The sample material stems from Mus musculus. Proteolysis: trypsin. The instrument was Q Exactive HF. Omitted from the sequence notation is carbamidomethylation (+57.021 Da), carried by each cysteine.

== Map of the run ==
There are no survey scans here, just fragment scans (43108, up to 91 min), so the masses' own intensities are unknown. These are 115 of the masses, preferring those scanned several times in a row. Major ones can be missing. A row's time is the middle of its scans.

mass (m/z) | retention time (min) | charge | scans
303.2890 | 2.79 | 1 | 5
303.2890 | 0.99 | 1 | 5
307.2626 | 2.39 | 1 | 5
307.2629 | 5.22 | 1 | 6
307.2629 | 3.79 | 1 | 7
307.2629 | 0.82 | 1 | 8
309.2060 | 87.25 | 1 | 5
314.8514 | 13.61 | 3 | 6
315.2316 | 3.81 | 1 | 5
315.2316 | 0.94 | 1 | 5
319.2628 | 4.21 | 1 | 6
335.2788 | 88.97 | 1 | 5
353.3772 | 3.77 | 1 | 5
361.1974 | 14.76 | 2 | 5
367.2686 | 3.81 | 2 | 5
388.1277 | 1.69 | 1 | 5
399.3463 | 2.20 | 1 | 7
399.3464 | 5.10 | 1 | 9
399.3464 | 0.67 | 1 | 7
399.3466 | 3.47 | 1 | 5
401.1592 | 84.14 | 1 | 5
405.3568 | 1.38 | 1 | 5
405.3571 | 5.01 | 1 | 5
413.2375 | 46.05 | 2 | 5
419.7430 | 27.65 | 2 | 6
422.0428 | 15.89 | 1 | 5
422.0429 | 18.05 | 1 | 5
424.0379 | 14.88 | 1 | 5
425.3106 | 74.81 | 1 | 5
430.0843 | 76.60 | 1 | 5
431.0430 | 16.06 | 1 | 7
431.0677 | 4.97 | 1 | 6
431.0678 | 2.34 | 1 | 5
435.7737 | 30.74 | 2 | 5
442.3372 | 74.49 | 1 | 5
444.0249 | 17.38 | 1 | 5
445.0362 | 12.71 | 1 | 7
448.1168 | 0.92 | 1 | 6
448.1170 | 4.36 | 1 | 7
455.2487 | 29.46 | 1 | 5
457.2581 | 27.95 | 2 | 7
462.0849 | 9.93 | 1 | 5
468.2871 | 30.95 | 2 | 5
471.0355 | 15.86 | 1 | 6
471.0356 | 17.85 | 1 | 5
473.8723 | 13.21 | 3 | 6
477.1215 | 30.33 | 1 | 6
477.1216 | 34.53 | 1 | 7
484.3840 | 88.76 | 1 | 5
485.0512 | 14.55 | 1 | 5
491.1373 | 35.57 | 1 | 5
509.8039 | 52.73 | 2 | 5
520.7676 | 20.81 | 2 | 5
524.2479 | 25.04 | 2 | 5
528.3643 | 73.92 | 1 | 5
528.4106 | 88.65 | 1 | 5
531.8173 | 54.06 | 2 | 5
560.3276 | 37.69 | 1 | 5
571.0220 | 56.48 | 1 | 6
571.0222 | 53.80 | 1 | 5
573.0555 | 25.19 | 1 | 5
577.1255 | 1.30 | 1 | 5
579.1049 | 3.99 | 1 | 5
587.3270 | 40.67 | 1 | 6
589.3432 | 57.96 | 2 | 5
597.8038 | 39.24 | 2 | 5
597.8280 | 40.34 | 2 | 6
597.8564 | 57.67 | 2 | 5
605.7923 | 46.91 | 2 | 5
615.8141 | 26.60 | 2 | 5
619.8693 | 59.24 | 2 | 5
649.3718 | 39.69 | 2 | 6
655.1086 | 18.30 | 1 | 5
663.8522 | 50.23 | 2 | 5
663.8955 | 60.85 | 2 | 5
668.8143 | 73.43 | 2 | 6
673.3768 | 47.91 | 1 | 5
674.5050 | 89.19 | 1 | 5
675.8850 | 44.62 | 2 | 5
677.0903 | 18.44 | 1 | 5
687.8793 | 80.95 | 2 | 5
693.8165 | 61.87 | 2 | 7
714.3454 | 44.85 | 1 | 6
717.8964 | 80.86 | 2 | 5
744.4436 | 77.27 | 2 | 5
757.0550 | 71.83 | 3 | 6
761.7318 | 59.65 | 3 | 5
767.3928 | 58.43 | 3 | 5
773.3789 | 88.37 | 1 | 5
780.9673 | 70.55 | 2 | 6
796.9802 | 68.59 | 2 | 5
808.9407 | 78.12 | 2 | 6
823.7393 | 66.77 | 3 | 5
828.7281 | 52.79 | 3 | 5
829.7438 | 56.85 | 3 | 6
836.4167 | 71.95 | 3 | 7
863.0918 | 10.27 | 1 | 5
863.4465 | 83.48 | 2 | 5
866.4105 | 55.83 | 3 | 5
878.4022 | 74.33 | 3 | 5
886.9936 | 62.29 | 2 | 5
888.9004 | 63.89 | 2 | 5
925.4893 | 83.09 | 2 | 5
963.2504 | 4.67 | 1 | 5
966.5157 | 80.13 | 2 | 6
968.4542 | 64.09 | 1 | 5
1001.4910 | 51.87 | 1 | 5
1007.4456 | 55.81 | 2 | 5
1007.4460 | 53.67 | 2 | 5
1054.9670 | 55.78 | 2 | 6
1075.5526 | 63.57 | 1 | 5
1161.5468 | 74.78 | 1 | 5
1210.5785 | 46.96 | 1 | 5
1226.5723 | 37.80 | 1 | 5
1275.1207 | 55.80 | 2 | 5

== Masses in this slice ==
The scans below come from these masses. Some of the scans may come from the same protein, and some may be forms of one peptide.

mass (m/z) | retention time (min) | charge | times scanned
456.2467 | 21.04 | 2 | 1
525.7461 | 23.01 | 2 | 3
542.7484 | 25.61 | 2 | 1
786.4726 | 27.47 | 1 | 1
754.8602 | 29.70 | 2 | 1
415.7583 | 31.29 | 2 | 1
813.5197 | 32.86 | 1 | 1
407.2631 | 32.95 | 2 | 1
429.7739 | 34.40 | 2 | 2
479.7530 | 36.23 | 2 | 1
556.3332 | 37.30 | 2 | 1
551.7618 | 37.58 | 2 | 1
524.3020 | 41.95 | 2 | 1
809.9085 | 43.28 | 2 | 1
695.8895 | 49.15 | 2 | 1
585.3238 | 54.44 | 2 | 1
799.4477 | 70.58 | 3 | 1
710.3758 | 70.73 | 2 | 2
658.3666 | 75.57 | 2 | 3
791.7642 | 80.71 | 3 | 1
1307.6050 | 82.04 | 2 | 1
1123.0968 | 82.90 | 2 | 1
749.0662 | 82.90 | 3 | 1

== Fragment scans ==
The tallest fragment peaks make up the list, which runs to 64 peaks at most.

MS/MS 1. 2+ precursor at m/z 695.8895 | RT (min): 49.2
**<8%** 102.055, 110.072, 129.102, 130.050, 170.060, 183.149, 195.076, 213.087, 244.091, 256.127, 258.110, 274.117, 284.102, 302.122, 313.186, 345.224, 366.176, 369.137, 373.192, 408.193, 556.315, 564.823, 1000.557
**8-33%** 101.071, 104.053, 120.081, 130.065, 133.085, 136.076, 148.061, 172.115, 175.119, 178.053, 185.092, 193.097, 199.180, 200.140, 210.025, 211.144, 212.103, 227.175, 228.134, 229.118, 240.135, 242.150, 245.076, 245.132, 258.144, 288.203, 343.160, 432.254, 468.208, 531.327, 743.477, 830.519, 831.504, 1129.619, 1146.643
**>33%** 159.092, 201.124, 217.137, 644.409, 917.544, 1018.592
Candidates: {"MLQTSSVLVSGLR": "99%"}
Source protein: Ubiquitin-like modifier-activating enzyme 1 (Uba1, Q02053)
Identified fragments:
- 175.119: y1
- 288.203: y2
- 345.224: y3
- 432.254: y4
- 531.327: y5
- 644.409: y6
- 743.477: y7
- 830.519: y8
- 917.544: y9
- 1018.592: y10
- 1146.643: y11
- 245.132: b2
- 373.192: b3
- 1129.619: y11-NH3
- 564.823: y11-H2O(2+)
- 217.137: a2
- 240.135: SGL-H2O internal
- 242.150: LQ internal
- 258.144: SGL internal
- 101.071: immonium Q
- 104.053: immonium M

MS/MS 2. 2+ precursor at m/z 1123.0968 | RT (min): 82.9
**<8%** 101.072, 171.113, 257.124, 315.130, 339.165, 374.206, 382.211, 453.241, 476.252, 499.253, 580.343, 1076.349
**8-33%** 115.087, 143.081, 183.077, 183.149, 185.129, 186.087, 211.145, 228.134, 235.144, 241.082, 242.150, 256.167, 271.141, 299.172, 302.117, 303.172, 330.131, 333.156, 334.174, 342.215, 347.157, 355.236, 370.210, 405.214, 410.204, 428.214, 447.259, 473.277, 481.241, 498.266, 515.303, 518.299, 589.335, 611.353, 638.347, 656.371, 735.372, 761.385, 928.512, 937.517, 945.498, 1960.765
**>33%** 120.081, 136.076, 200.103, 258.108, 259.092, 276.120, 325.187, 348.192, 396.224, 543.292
Candidates: {"LAYVAAGDLAPINAFIGGLAAQE": "90%"}
Source protein: Ubiquitin-like modifier-activating enzyme 1 (Uba1, Q02053)
Identified fragments:
- 276.120: y2
- 347.157: y3
- 185.129: b2
- 348.192: b3
- 447.259: b4
- 518.299: b5
- 589.335: b6
- 761.385: b8
- 945.498: b10
- 258.108: y2-H2O
- 259.092: y2-NH3
- 330.131: y3-NH3
- 200.103: AAG internal
- 228.134: IGG internal
- 242.150: VAA internal
- 256.167: LAA internal
- 271.141: AAQ internal
- 299.172: INA internal
- 315.130: AAGD internal
- 325.187: PIN internal
- 333.156: NAF internal
- 334.174: AYV internal
- 396.224: APIN internal
- 405.214: AYVA internal
- 543.292: PINAF internal
- 101.072: immonium Q
- 120.081: immonium F
- 136.076: immonium Y

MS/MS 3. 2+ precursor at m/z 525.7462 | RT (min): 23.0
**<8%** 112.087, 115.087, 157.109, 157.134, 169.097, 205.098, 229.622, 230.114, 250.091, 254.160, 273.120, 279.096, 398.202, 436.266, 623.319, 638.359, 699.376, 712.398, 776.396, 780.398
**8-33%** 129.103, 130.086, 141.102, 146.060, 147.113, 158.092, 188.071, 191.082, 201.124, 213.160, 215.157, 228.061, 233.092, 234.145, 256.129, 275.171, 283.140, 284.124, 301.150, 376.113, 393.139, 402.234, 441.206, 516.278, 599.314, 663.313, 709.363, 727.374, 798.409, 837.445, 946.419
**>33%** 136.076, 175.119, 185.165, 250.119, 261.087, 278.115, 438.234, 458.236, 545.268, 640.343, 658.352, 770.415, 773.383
Candidates: {"NYDISPADR": "99%"}
Source protein: Ubiquitin-like modifier-activating enzyme 1 (Uba1, Q02053)
Identified fragments:
- 175.119: y1
- 458.236: y4
- 229.622: y4(2+)
- 545.268: y5
- 658.352: y6
- 773.383: y7
- 278.115: b2
- 393.139: b3
- 157.109: y1-H2O
- 158.092: y1-NH3
- 273.120: y2-NH3
- 441.206: y4-NH3
- 640.343: y6-H2O
- 261.087: b2-NH3
- 376.113: b3-NH3
- 250.119: a2
- 141.102: PA-CO internal
- 169.097: PA internal
- 201.124: IS internal
- 256.129: SPA internal
- 279.096: YD internal
- 284.124: PAD internal
- 112.087: immonium R-NH3
- 136.076: immonium Y

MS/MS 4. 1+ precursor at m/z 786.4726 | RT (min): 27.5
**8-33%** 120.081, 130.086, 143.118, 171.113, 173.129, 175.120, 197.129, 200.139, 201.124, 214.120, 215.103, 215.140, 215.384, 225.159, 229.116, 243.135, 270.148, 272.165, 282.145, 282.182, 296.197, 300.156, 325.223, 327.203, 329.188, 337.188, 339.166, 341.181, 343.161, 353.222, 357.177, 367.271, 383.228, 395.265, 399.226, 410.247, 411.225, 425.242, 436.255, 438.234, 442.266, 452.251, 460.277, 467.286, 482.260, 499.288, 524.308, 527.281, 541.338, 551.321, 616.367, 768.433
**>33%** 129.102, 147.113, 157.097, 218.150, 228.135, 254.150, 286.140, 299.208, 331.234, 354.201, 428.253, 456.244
Candidates: {"GLGVEIAK": "99%"}
Source protein: Ubiquitin-like modifier-activating enzyme 1 (Uba1, Q02053) (or a close relative)
Identified fragments:
- 147.113: y1
- 218.150: y2
- 331.234: y3
- 460.277: y4
- 616.367: y6
- 171.113: b2
- 228.135: b3
- 327.203: b4
- 456.244: b5
- 129.102: y1-H2O
- 442.266: y4-H2O
- 541.338: y5-H2O
- 438.234: b5-H2O
- 551.321: b6-H2O
- 143.118: a2
- 200.139: a3
- 299.208: a4
- 428.253: a5
- 286.140: GVE internal
- 399.226: LGVE internal

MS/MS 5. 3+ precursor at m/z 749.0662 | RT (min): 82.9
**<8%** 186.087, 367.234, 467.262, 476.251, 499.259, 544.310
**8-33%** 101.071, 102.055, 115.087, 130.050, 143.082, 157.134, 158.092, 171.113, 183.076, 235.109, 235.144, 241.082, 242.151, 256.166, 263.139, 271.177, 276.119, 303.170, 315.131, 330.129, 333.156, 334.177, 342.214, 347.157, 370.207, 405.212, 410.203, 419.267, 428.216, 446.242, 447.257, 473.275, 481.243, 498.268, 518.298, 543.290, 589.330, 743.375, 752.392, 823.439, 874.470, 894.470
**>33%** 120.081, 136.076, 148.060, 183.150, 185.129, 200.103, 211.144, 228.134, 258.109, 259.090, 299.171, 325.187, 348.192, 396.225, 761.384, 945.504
Same neutral mass as scan 2, at another charge and at about the same time. The peaks in common include scan 2's b3, b4, b5, b6, b8, b10, y2 and y3.
Candidates: {"LAYVAAGDLAPINAFIGGLAAQE": "99%"}
Source protein: Ubiquitin-like modifier-activating enzyme 1 (Uba1, Q02053)
Identified fragments:
- 148.060: y1
- 276.119: y2
- 347.157: y3
- 185.129: b2
- 348.192: b3
- 447.257: b4
- 518.298: b5
- 589.330: b6
- 761.384: b8
- 874.470: b9
- 945.504: b10
- 130.050: y1-H2O
- 258.109: y2-H2O
- 259.090: y2-NH3
- 330.129: y3-NH3
- 743.375: b8-H2O
- 157.134: a2
- 419.267: a4
- 115.087: AA-CO internal
- 143.082: AA internal
- 158.092: NA-CO internal
- 171.113: VA internal
- 183.150: PI-CO internal
- 186.087: NA internal
- 200.103: AQ internal
- 211.144: PI internal
- 228.134: IN internal
- 235.109: AY internal
- 235.144: YV-CO internal
- 242.151: VAA internal
- 256.166: LAA internal
- 263.139: YV internal
- 299.171: INA internal
- 315.131: AAGD internal
- 325.187: PIN internal
- 333.156: NAF internal
- 334.177: AYV internal
- 396.225: APIN internal
- 405.212: AYVA internal
- 446.242: INAF internal
- 543.290: PINAF internal
- 101.071: immonium Q
- 102.055: immonium E
- 120.081: immonium F
- 136.076: immonium Y

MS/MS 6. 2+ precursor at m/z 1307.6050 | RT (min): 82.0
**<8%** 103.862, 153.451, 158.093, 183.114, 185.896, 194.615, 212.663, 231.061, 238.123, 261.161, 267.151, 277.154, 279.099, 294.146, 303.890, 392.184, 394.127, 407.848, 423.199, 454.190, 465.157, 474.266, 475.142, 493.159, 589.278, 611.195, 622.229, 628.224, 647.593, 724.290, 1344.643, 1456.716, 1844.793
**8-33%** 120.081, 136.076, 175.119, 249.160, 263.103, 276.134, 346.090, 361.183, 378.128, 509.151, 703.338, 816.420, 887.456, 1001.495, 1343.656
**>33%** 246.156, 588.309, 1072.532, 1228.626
Candidates: {"IYDDDFFQNLDGVANALDNIDAR": "99%"}
Source protein: Ubiquitin-like modifier-activating enzyme 1 (Uba1, Q02053)
Identified fragments:
- 175.119: y1
- 246.156: y2
- 361.183: y3
- 474.266: y4
- 588.309: y5
- 703.338: y6
- 816.420: y7
- 887.456: y8
- 1001.495: y9
- 1072.532: y10
- 1228.626: y12
- 1343.656: y13
- 1456.716: y14
- 277.154: b2
- 392.184: b3
- 622.229: b5
- 158.093: y1-NH3
- 249.160: a2
- 231.061: DD internal
- 263.103: DF internal
- 276.134: FQ internal
- 279.099: YD internal
- 346.090: DDD internal
- 378.128: DDF internal
- 394.127: YDD internal
- 423.199: FFQ internal
- 493.159: DDDF internal
- 509.151: YDDD internal
- 120.081: immonium F
- 136.076: immonium Y

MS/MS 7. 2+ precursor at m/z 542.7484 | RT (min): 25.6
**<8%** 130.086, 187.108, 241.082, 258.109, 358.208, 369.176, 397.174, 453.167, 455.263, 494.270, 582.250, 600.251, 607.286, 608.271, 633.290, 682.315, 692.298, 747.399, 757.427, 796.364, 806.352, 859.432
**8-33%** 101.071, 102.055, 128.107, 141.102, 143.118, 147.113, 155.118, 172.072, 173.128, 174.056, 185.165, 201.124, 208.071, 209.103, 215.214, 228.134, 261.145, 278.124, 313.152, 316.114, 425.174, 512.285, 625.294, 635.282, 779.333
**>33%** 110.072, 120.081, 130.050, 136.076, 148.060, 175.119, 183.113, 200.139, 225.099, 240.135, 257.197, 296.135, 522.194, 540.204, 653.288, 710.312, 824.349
Candidates: {"SHAEDLGNLE": "99%"}
Source protein: Band 3 anion transport protein (Slc4a1, P04919)
Identified fragments:
- 148.060: y1
- 261.145: y2
- 225.099: b2
- 296.135: b3
- 425.174: b4
- 540.204: b5
- 653.288: b6
- 710.312: b7
- 824.349: b8
- 130.050: y1-H2O
- 278.124: b3-H2O
- 522.194: b5-H2O
- 635.282: b6-H2O
- 692.298: b7-H2O
- 806.352: b8-H2O
- 625.294: a6
- 682.315: a7
- 172.072: GN internal
- 200.139: NL-CO internal
- 209.103: HA internal
- 228.134: NL internal
- 316.114: AED internal
- 102.055: immonium E
- 110.072: immonium H

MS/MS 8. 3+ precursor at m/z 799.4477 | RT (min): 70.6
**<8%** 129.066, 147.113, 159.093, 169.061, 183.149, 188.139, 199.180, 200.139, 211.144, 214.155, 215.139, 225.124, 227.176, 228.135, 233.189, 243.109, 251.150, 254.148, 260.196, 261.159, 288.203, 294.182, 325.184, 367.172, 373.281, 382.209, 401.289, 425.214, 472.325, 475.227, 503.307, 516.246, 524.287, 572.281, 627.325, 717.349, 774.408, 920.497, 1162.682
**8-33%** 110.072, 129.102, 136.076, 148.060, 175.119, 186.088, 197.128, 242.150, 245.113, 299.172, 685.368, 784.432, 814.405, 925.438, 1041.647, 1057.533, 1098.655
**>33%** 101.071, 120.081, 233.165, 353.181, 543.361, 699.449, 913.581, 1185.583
Candidates: {"IFSSLHVSGEQLGQLTGVAAILR": "99%"}
Source protein: Protein pelota homolog (Pelo, Q80X73)
Identified fragments:
- 175.119: y1
- 288.203: y2
- 401.289: y3
- 472.325: y4
- 543.361: y5
- 699.449: y7
- 913.581: y9
- 1041.647: y10
- 1098.655: y11
- 261.159: b2
- 685.368: b6
- 784.432: b7
- 1057.533: b10
- 1185.583: b11
- 233.165: a2
- 186.088: GQ internal
- 197.128: LT-H2O internal
- 199.180: IL-CO internal
- 214.155: QL-CO internal
- 215.139: LT internal
- 227.176: IL internal
- 228.135: GVA internal
- 242.150: QL internal
- 251.150: LH internal
- 299.172: QLG internal
- 425.214: SSLH internal
- 101.071: immonium Q
- 110.072: immonium H
- 120.081: immonium F

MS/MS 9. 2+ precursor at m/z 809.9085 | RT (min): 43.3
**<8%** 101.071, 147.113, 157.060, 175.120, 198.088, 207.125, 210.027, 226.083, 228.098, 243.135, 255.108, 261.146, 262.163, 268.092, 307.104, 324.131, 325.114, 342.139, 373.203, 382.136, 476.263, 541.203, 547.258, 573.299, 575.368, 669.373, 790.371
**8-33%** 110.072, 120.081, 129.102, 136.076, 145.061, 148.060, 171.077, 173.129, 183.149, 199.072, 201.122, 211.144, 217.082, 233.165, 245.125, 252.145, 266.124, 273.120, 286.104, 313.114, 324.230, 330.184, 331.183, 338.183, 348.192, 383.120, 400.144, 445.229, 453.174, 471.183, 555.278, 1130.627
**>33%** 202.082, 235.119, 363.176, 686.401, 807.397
Candidates: {"SGGASEPLLPHQPSLE": "99%"}
Source protein: Band 3 anion transport protein (Slc4a1, P04919)
Identified fragments:
- 148.060: y1
- 261.146: y2
- 445.229: y4
- 573.299: y5
- 807.397: y7
- 1130.627: y10
- 145.061: b2
- 202.082: b3
- 273.120: b4
- 243.135: y2-H2O
- 555.278: y5-H2O
- 790.371: y7-NH3
- 255.108: b4-H2O
- 342.139: b5-H2O
- 471.183: b6-H2O
- 245.125: a4
- 324.230: PLL internal
- 363.176: PHQ internal
- 476.263: LPHQ internal
- 686.401: PLLPHQ internal
- 101.071: immonium Q
- 110.072: immonium H

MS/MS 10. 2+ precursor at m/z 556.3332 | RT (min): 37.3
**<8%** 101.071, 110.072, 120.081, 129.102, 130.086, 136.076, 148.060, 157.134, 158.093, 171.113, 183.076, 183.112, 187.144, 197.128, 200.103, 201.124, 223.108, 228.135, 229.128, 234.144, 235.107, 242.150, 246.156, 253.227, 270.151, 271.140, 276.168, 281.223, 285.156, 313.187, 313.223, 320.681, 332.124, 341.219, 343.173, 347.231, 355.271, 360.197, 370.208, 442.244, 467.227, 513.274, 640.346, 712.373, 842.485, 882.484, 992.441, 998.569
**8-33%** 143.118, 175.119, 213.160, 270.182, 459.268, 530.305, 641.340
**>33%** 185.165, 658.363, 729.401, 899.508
Candidates: {"LVGLAQAVNAR": "99%"}
Source protein: Ubiquitin-like modifier-activating enzyme 1 (Uba1, Q02053)
Identified fragments:
- 175.119: y1
- 246.156: y2
- 360.197: y3
- 459.268: y4
- 530.305: y5
- 658.363: y6
- 729.401: y7
- 842.485: y8
- 899.508: y9
- 998.569: y10
- 213.160: b2
- 270.182: b3
- 158.093: y1-NH3
- 229.128: y2-NH3
- 343.173: y3-NH3
- 442.244: y4-NH3
- 513.274: y5-NH3
- 641.340: y6-NH3
- 712.373: y7-NH3
- 882.484: y9-NH3
- 185.165: a2
- 143.118: GL-CO internal
- 171.113: GL internal
- 200.103: AQ internal
- 242.150: GLA internal
- 271.140: AQA internal
- 285.156: AVN internal
- 313.187: LAQ internal
- 341.219: VGLA internal
- 370.208: GLAQ internal
- 101.071: immonium Q

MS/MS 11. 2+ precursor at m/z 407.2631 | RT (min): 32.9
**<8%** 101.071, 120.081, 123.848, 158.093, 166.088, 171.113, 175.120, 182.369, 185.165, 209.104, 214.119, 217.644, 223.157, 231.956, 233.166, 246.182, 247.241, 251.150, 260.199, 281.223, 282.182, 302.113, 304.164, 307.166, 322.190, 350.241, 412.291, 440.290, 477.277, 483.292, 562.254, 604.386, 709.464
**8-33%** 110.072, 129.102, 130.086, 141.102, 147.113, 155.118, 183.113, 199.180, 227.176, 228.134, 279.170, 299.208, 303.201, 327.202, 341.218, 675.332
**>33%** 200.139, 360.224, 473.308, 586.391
Candidates: {"NIILGGVK": "99%"}
Source protein: Ubiquitin-like modifier-activating enzyme 1 (Uba1, Q02053) (or a close relative)
Identified fragments:
- 147.113: y1
- 246.182: y2
- 303.201: y3
- 360.224: y4
- 473.308: y5
- 586.391: y6
- 350.241: y7(2+)
- 228.134: b2
- 341.218: b3
- 129.102: y1-H2O
- 130.086: y1-NH3
- 200.139: a2
- 171.113: LG internal
- 199.180: II-CO internal
- 214.119: GGV internal
- 227.176: II internal
- 327.202: LGGV internal

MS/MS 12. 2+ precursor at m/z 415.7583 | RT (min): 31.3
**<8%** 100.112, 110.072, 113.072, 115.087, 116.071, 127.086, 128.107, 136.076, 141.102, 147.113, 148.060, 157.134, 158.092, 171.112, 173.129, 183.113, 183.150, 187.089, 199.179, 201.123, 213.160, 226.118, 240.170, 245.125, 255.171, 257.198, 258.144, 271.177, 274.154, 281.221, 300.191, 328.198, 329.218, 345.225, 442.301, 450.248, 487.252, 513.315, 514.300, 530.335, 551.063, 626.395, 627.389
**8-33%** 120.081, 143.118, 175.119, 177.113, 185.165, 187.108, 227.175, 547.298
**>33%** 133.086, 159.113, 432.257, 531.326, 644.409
Relative to scan 1, this peptide measures about 560.26 Da lighter. Shared peaks include scan 1's y1, y3, y4, y5 and y6.
Candidates: {"SVLVSGLR": "99%"}
Source protein: Ubiquitin-like modifier-activating enzyme 1 (Uba1, Q02053)
Identified fragments:
- 175.119: y1
- 345.225: y3
- 432.257: y4
- 531.326: y5
- 644.409: y6
- 187.108: b2
- 300.191: b3
- 158.092: y1-NH3
- 271.177: y2-NH3
- 328.198: y3-NH3
- 513.315: y5-H2O
- 514.300: y5-NH3
- 626.395: y6-H2O
- 627.389: y6-NH3
- 159.113: a2
- 143.118: GL-CO internal
- 171.112: GL internal
- 185.165: VL-CO internal
- 213.160: VL internal
- 258.144: SGL internal

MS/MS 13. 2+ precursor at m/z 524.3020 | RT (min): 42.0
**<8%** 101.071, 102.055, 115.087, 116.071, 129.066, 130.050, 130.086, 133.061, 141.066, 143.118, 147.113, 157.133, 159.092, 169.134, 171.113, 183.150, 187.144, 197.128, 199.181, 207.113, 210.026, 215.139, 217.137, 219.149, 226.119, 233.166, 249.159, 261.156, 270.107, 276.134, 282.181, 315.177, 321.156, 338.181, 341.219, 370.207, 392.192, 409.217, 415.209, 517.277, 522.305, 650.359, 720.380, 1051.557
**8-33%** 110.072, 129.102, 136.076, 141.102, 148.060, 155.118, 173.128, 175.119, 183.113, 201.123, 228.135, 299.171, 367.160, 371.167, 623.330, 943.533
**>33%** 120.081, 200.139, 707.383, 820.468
Candidates: {"NIIGQIAYR": "99%"}
Source protein: Band 3 anion transport protein (Slc4a1, P04919)
Identified fragments:
- 175.119: y1
- 338.181: y2
- 409.217: y3
- 522.305: y4
- 650.359: y5
- 707.383: y6
- 820.468: y7
- 228.135: b2
- 341.219: b3
- 321.156: y2-NH3
- 392.192: y3-NH3
- 200.139: a2
- 143.118: IG-CO internal
- 171.113: IG internal
- 299.171: IGQ internal
- 370.207: GQIA internal
- 101.071: immonium Q
- 136.076: immonium Y

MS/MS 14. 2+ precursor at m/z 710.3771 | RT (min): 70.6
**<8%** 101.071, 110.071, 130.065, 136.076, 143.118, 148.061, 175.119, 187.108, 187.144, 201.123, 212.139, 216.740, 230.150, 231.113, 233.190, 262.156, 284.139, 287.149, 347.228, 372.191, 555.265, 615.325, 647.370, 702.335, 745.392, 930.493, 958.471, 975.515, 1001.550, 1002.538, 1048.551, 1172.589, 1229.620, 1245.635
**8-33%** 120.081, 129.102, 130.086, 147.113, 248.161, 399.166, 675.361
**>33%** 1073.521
Candidates: {"[Gln->pyro-Glu]-QFLFRPWDVTK": "99%"}
Source protein: Ubiquitin-like modifier-activating enzyme 1 (Uba1, Q02053)
Identified fragments:
- 147.113: y1
- 248.161: y2
- 347.228: y3
- 745.392: y6
- 1048.551: y8
- 372.191: b3
- 675.361: b5
- 1073.521: b8
- 1172.589: b9
- 129.102: y1-H2O
- 130.086: y1-NH3
- 230.150: y2-H2O
- 231.113: a2
- 647.370: a5
- 201.123: VT internal
- 284.139: PW internal
- 399.166: PWD internal
- 555.265: RPWD internal
- 101.071: immonium Q
- 120.081: immonium F

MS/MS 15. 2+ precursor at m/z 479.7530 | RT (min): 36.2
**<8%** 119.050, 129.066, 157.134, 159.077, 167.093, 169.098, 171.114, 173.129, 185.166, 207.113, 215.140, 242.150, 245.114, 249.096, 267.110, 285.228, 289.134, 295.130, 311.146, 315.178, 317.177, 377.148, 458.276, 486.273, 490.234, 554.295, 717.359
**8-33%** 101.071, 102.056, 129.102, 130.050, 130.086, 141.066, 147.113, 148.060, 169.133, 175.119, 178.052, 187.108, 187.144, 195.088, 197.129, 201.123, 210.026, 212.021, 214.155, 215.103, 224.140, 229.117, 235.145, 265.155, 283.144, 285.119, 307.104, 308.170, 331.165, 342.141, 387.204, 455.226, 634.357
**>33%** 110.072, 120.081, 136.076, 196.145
Candidates: {"QLYVLGHE": "99%"}
Source protein: Ubiquitin-like modifier-activating enzyme 1 (Uba1, Q02053) (or a close relative)
Identified fragments:
- 148.060: y1
- 285.119: y2
- 342.141: y3
- 455.226: y4
- 554.295: y5
- 717.359: y6
- 242.150: b2
- 130.050: y1-H2O
- 267.110: y2-H2O
- 224.140: b2-H2O
- 387.204: b3-H2O
- 486.273: b4-H2O
- 101.071: a1
- 214.155: a2
- 308.170: LGH internal
- 102.056: immonium E
- 110.072: immonium H
- 136.076: immonium Y

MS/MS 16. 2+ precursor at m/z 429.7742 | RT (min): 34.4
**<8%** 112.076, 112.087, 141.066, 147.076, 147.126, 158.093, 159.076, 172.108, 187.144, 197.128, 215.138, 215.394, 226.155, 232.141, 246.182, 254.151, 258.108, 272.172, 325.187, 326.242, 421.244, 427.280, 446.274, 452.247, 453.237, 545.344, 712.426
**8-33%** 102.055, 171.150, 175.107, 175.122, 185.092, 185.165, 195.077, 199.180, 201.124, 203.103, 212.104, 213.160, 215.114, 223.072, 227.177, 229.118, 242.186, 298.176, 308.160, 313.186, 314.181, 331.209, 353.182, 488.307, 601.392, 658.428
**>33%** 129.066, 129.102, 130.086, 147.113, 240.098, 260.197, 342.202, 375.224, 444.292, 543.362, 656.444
Candidates: {"TTLVLVGR": "99%"}
Source protein: Band 3 anion transport protein (Slc4a1, P04919)
Identified fragments:
- 232.141: y2
- 331.209: y3
- 444.292: y4
- 543.362: y5
- 656.444: y6
- 203.103: b2
- 158.093: y1-NH3
- 215.114: y2-NH3
- 314.181: y3-NH3
- 185.092: b2-H2O
- 298.176: b3-H2O
- 175.107: a2
- 326.242: LVL internal
- 112.087: immonium R-NH3

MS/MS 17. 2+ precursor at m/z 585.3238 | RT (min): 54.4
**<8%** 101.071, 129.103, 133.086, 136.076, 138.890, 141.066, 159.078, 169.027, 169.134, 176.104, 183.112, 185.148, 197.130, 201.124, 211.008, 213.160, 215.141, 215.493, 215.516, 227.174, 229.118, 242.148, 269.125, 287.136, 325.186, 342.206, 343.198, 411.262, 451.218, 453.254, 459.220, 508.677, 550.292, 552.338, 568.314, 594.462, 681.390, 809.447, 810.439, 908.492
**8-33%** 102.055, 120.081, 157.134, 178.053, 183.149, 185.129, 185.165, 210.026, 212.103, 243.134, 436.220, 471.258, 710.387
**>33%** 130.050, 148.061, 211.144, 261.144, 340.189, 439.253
Candidates: {"LAGTQPLEVLE": "99%"}
Source protein: Ubiquitin-like modifier-activating enzyme 1 (Uba1, Q02053) (or a close relative)
Identified fragments:
- 148.061: y1
- 261.144: y2
- 185.129: b2
- 242.148: b3
- 343.198: b4
- 471.258: b5
- 568.314: b6
- 681.390: b7
- 810.439: b8
- 130.050: y1-H2O
- 243.134: y2-H2O
- 342.206: y3-H2O
- 809.447: y7-H2O
- 325.186: b4-H2O
- 550.292: b6-H2O
- 157.134: a2
- 141.066: GT-H2O internal
- 159.078: GT internal
- 183.149: PL-CO internal
- 185.165: VL-CO internal
- 201.124: EV-CO internal
- 211.144: PL internal
- 213.160: VL internal
- 229.118: EV internal
- 269.125: GTQ-H2O internal
- 287.136: GTQ internal
- 340.189: PLE internal
- 439.253: PLEV internal
- 552.338: PLEVL internal
- 101.071: immonium Q
- 102.055: immonium E

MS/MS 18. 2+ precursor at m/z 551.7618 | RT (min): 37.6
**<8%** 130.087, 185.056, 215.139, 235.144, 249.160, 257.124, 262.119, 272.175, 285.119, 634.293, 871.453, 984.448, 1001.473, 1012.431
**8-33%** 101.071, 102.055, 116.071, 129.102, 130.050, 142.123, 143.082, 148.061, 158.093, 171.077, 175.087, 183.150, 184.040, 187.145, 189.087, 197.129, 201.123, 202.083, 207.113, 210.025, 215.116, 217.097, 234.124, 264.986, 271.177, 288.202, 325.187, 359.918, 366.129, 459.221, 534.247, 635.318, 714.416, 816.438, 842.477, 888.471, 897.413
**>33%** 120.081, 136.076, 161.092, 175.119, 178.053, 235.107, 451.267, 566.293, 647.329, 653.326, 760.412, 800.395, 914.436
Candidates: {"TSNFSDYIR": "99%"}
Source protein: Ubiquitin-like modifier-activating enzyme 1 (Uba1, Q02053)
Identified fragments:
- 175.119: y1
- 288.202: y2
- 451.267: y3
- 566.293: y4
- 653.326: y5
- 800.395: y6
- 914.436: y7
- 1001.473: y8
- 189.087: b2
- 158.093: y1-NH3
- 271.177: y2-NH3
- 635.318: y5-H2O
- 897.413: y7-NH3
- 984.448: y8-NH3
- 171.077: b2-H2O
- 285.119: b3-H2O
- 161.092: a2
- 202.083: SN internal
- 207.113: FS-CO internal
- 217.097: FS-H2O internal
- 234.124: NF-CO internal
- 235.107: FS internal
- 262.119: NF internal
- 366.129: SDY internal
- 120.081: immonium F
- 136.076: immonium Y

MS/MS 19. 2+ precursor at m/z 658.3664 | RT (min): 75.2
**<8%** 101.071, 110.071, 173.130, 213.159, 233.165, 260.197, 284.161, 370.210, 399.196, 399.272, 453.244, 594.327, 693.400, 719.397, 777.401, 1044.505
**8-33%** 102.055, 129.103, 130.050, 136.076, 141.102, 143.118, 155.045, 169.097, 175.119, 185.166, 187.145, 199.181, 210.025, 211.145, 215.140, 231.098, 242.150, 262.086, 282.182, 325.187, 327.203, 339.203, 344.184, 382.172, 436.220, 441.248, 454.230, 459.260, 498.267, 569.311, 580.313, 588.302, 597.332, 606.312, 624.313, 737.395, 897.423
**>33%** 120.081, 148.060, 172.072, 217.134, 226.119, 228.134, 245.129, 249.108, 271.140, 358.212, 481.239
Candidates: {"GNVQVVIPFLTE": "99%"}
Source protein: Ubiquitin-like modifier-activating enzyme 1 (Uba1, Q02053)
Identified fragments:
- 148.060: y1
- 249.108: y2
- 606.312: y5
- 719.397: y6
- 172.072: b2
- 271.140: b3
- 399.196: b4
- 498.267: b5
- 597.332: b6
- 130.050: y1-H2O
- 231.098: y2-H2O
- 344.184: y3-H2O
- 588.302: y5-H2O
- 155.045: b2-NH3
- 382.172: b4-NH3
- 481.239: b5-NH3
- 580.313: b6-NH3
- 327.203: VQV internal
- 358.212: IPF internal
- 441.248: NVQV internal
- 459.260: PFLT internal
- 101.071: immonium Q
- 102.055: immonium E
- 120.081: immonium F

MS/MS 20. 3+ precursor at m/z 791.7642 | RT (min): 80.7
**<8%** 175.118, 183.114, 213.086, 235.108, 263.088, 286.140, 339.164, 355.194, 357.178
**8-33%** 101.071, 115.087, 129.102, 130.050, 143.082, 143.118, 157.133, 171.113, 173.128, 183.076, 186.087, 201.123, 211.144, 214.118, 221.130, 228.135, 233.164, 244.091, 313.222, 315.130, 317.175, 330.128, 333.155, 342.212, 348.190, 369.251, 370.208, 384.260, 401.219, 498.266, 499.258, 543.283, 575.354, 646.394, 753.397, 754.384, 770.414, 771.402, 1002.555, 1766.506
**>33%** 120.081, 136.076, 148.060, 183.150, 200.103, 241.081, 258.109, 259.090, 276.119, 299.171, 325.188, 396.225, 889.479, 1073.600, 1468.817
Compared with scan 2, the neutral mass is about 128.09 Da heavier. The peaks in common include scan 2's y2. Shifted by that mass: scan 2's b2 to 313.222 (b3 here), b4 to 575.354 (b5 here), b5 to 646.394 (b6 here), b8 to 889.479 (b9 here), b10 to 1073.600 (b11 here).
Candidates: {"KLAYVAAGDLAPINAFIGGLAAQE": "90%"}
Source protein: Ubiquitin-like modifier-activating enzyme 1 (Uba1, Q02053)
Identified fragments:
- 148.060: y1
- 276.119: y2
- 313.222: b3
- 575.354: b5
- 646.394: b6
- 889.479: b9
- 1002.555: b10
- 1073.600: b11
- 1468.817: b15
- 130.050: y1-H2O
- 258.109: y2-H2O
- 259.090: y2-NH3
- 330.128: y3-NH3
- 115.087: AA-CO internal
- 143.082: AA internal
- 143.118: VA-CO internal
- 171.113: VA internal
- 183.150: PI-CO internal
- 186.087: NA internal
- 200.103: AQ internal
- 211.144: PI internal
- 228.135: IN internal
- 235.108: AY internal
- 244.091: AGD internal
- 286.140: GDL internal
- 299.171: INA internal
- 315.130: AAGD internal
- 325.188: PIN internal
- 333.155: NAF internal
- 348.190: LAY internal
- 357.178: AGDL internal
- 396.225: APIN internal
- 101.071: immonium Q
- 120.081: immonium F
- 136.076: immonium Y

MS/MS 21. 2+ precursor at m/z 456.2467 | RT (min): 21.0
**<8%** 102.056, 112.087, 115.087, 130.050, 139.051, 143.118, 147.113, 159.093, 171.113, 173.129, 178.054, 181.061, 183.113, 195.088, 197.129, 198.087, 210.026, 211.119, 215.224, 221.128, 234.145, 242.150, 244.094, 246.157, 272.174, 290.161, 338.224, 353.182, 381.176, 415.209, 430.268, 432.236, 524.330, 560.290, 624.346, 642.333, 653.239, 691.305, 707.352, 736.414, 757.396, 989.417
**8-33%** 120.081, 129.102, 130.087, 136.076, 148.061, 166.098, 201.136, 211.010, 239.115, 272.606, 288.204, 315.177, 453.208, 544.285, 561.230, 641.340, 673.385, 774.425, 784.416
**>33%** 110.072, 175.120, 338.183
Candidates: {"HTLQWAR": "80%", "HTIQWAR": "15%"}
Source protein: Ubiquitin-like modifier-activating enzyme 1 (Uba1, Q02053) (or a close relative)
Identified fragments, taking the likeliest candidate:
- 175.120: y1
- 246.157: y2
- 432.236: y3
- 560.290: y4
- 673.385: y5
- 774.425: y6
- 239.115: b2
- 415.209: y3-NH3
- 757.396: y6-NH3
- 211.119: a2
- 110.072: immonium H
- 112.087: immonium R-NH3
- 159.093: immonium W

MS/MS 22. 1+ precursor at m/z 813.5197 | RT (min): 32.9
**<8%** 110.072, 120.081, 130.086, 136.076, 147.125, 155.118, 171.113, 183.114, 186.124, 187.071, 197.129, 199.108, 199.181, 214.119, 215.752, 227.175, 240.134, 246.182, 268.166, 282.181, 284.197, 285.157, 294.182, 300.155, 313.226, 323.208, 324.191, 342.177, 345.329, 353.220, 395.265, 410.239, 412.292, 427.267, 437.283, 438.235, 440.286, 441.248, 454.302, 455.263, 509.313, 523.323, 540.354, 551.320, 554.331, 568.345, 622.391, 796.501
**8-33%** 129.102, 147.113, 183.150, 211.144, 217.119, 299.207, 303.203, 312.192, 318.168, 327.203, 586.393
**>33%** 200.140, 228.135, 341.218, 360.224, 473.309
The same neutral mass as scan 11, at another charge and at about the same time. Recurring here: scan 11's b2, b3, y1, y2, y3, y4, y5 and y6.
Candidates: {"NIILGGVK": "99%"}
Source protein: Ubiquitin-like modifier-activating enzyme 1 (Uba1, Q02053) (or a close relative)
Identified fragments:
- 147.113: y1
- 246.182: y2
- 303.203: y3
- 360.224: y4
- 473.309: y5
- 586.393: y6
- 228.135: b2
- 341.218: b3
- 454.302: b4
- 568.345: b6
- 129.102: y1-H2O
- 551.320: b6-NH3
- 200.140: a2
- 313.226: a3
- 540.354: a6
- 796.501: parent-NH3
- 171.113: LG internal
- 199.181: II-CO internal
- 214.119: GGV internal
- 227.175: II internal
- 284.197: ILG internal
- 327.203: LGGV internal

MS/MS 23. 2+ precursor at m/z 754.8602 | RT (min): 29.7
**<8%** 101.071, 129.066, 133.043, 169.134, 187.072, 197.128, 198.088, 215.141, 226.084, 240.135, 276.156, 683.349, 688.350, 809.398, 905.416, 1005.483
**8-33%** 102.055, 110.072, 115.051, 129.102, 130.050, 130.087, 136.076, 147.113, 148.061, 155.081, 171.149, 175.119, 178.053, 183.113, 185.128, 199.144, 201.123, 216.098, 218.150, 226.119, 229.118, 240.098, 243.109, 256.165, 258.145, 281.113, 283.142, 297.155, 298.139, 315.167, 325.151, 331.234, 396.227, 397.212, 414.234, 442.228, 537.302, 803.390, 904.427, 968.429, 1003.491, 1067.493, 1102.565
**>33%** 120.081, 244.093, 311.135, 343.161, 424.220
Candidates: {"GGEVVVTDM[Oxidation]DTIEK": "99%"}
Source protein: Ubiquitin-like modifier-activating enzyme 1 (Uba1, Q02053)
Identified fragments:
- 147.113: y1
- 276.156: y2
- 968.429: y8
- 1067.493: y9
- 115.051: b2
- 244.093: b3
- 343.161: b4
- 442.228: b5
- 129.102: y1-H2O
- 130.087: y1-NH3
- 258.145: y2-H2O
- 688.350: y6-CH4SO
- 904.427: y8-CH4SO
- 1003.491: y9-CH4SO
- 1102.565: y10-CH4SO
- 226.084: b3-H2O
- 325.151: b4-H2O
- 424.220: b5-H2O
- 216.098: a3
- 315.167: a4
- 414.234: a5
- 102.055: immonium E

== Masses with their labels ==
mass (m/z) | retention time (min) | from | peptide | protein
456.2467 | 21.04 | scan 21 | HTLQWAR (I or L uncertain) | Uba1 (or a close relative)
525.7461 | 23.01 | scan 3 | NYDISPADR | Uba1
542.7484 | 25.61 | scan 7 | SHAEDLGNLE | Slc4a1
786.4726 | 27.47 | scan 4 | GLGVEIAK | Uba1 (or a close relative)
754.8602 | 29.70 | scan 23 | GGEVVVTDM[Oxidation]DTIEK | Uba1
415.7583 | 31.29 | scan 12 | SVLVSGLR | Uba1
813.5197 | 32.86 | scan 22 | NIILGGVK | Uba1 (or a close relative)
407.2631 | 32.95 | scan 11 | NIILGGVK | Uba1 (or a close relative)
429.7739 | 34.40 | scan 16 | TTLVLVGR | Slc4a1
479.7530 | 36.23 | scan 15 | QLYVLGHE | Uba1 (or a close relative)
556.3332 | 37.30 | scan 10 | LVGLAQAVNAR | Uba1
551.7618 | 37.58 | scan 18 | TSNFSDYIR | Uba1
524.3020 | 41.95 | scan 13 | NIIGQIAYR | Slc4a1
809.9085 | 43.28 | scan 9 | SGGASEPLLPHQPSLE | Slc4a1
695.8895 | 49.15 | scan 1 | MLQTSSVLVSGLR | Uba1
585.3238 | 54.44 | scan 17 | LAGTQPLEVLE | Uba1 (or a close relative)
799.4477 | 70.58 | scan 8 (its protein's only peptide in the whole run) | IFSSLHVSGEQLGQLTGVAAILR | Pelo (rests on one peptide)
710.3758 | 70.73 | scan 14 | [Gln->pyro-Glu]-QFLFRPWDVTK | Uba1
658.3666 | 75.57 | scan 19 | GNVQVVIPFLTE | Uba1
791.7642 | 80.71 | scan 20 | KLAYVAAGDLAPINAFIGGLAAQE | Uba1
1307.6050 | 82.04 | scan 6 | IYDDDFFQNLDGVANALDNIDAR | Uba1
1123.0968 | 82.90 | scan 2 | LAYVAAGDLAPINAFIGGLAAQE | Uba1
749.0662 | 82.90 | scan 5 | LAYVAAGDLAPINAFIGGLAAQE | Uba1

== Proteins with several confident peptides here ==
- Scans 1, 2, 3, 4, 5, 6, 10, 11, 12, 14, 15, 17, 18, 19, 20, 21, 22 and 23: 16 peptides of Ubiquitin-like modifier-activating enzyme 1 (Uba1, Q02053). These scans cover residues 58-65, 69-97, 280-288, 358-368, 385-408, 497-510, 516-526, 559-581, 605-616, 643-649, 679-689 and 872-880 of its 1058 residues. 5 of the peptides could also come from a close relative.
- Scans 7, 9, 13 and 16: 4 peptides of Band 3 anion transport protein (Slc4a1, P04919). These scans cover residues 24-32, 176-185, 195-210 and 239-246 of its 929 residues.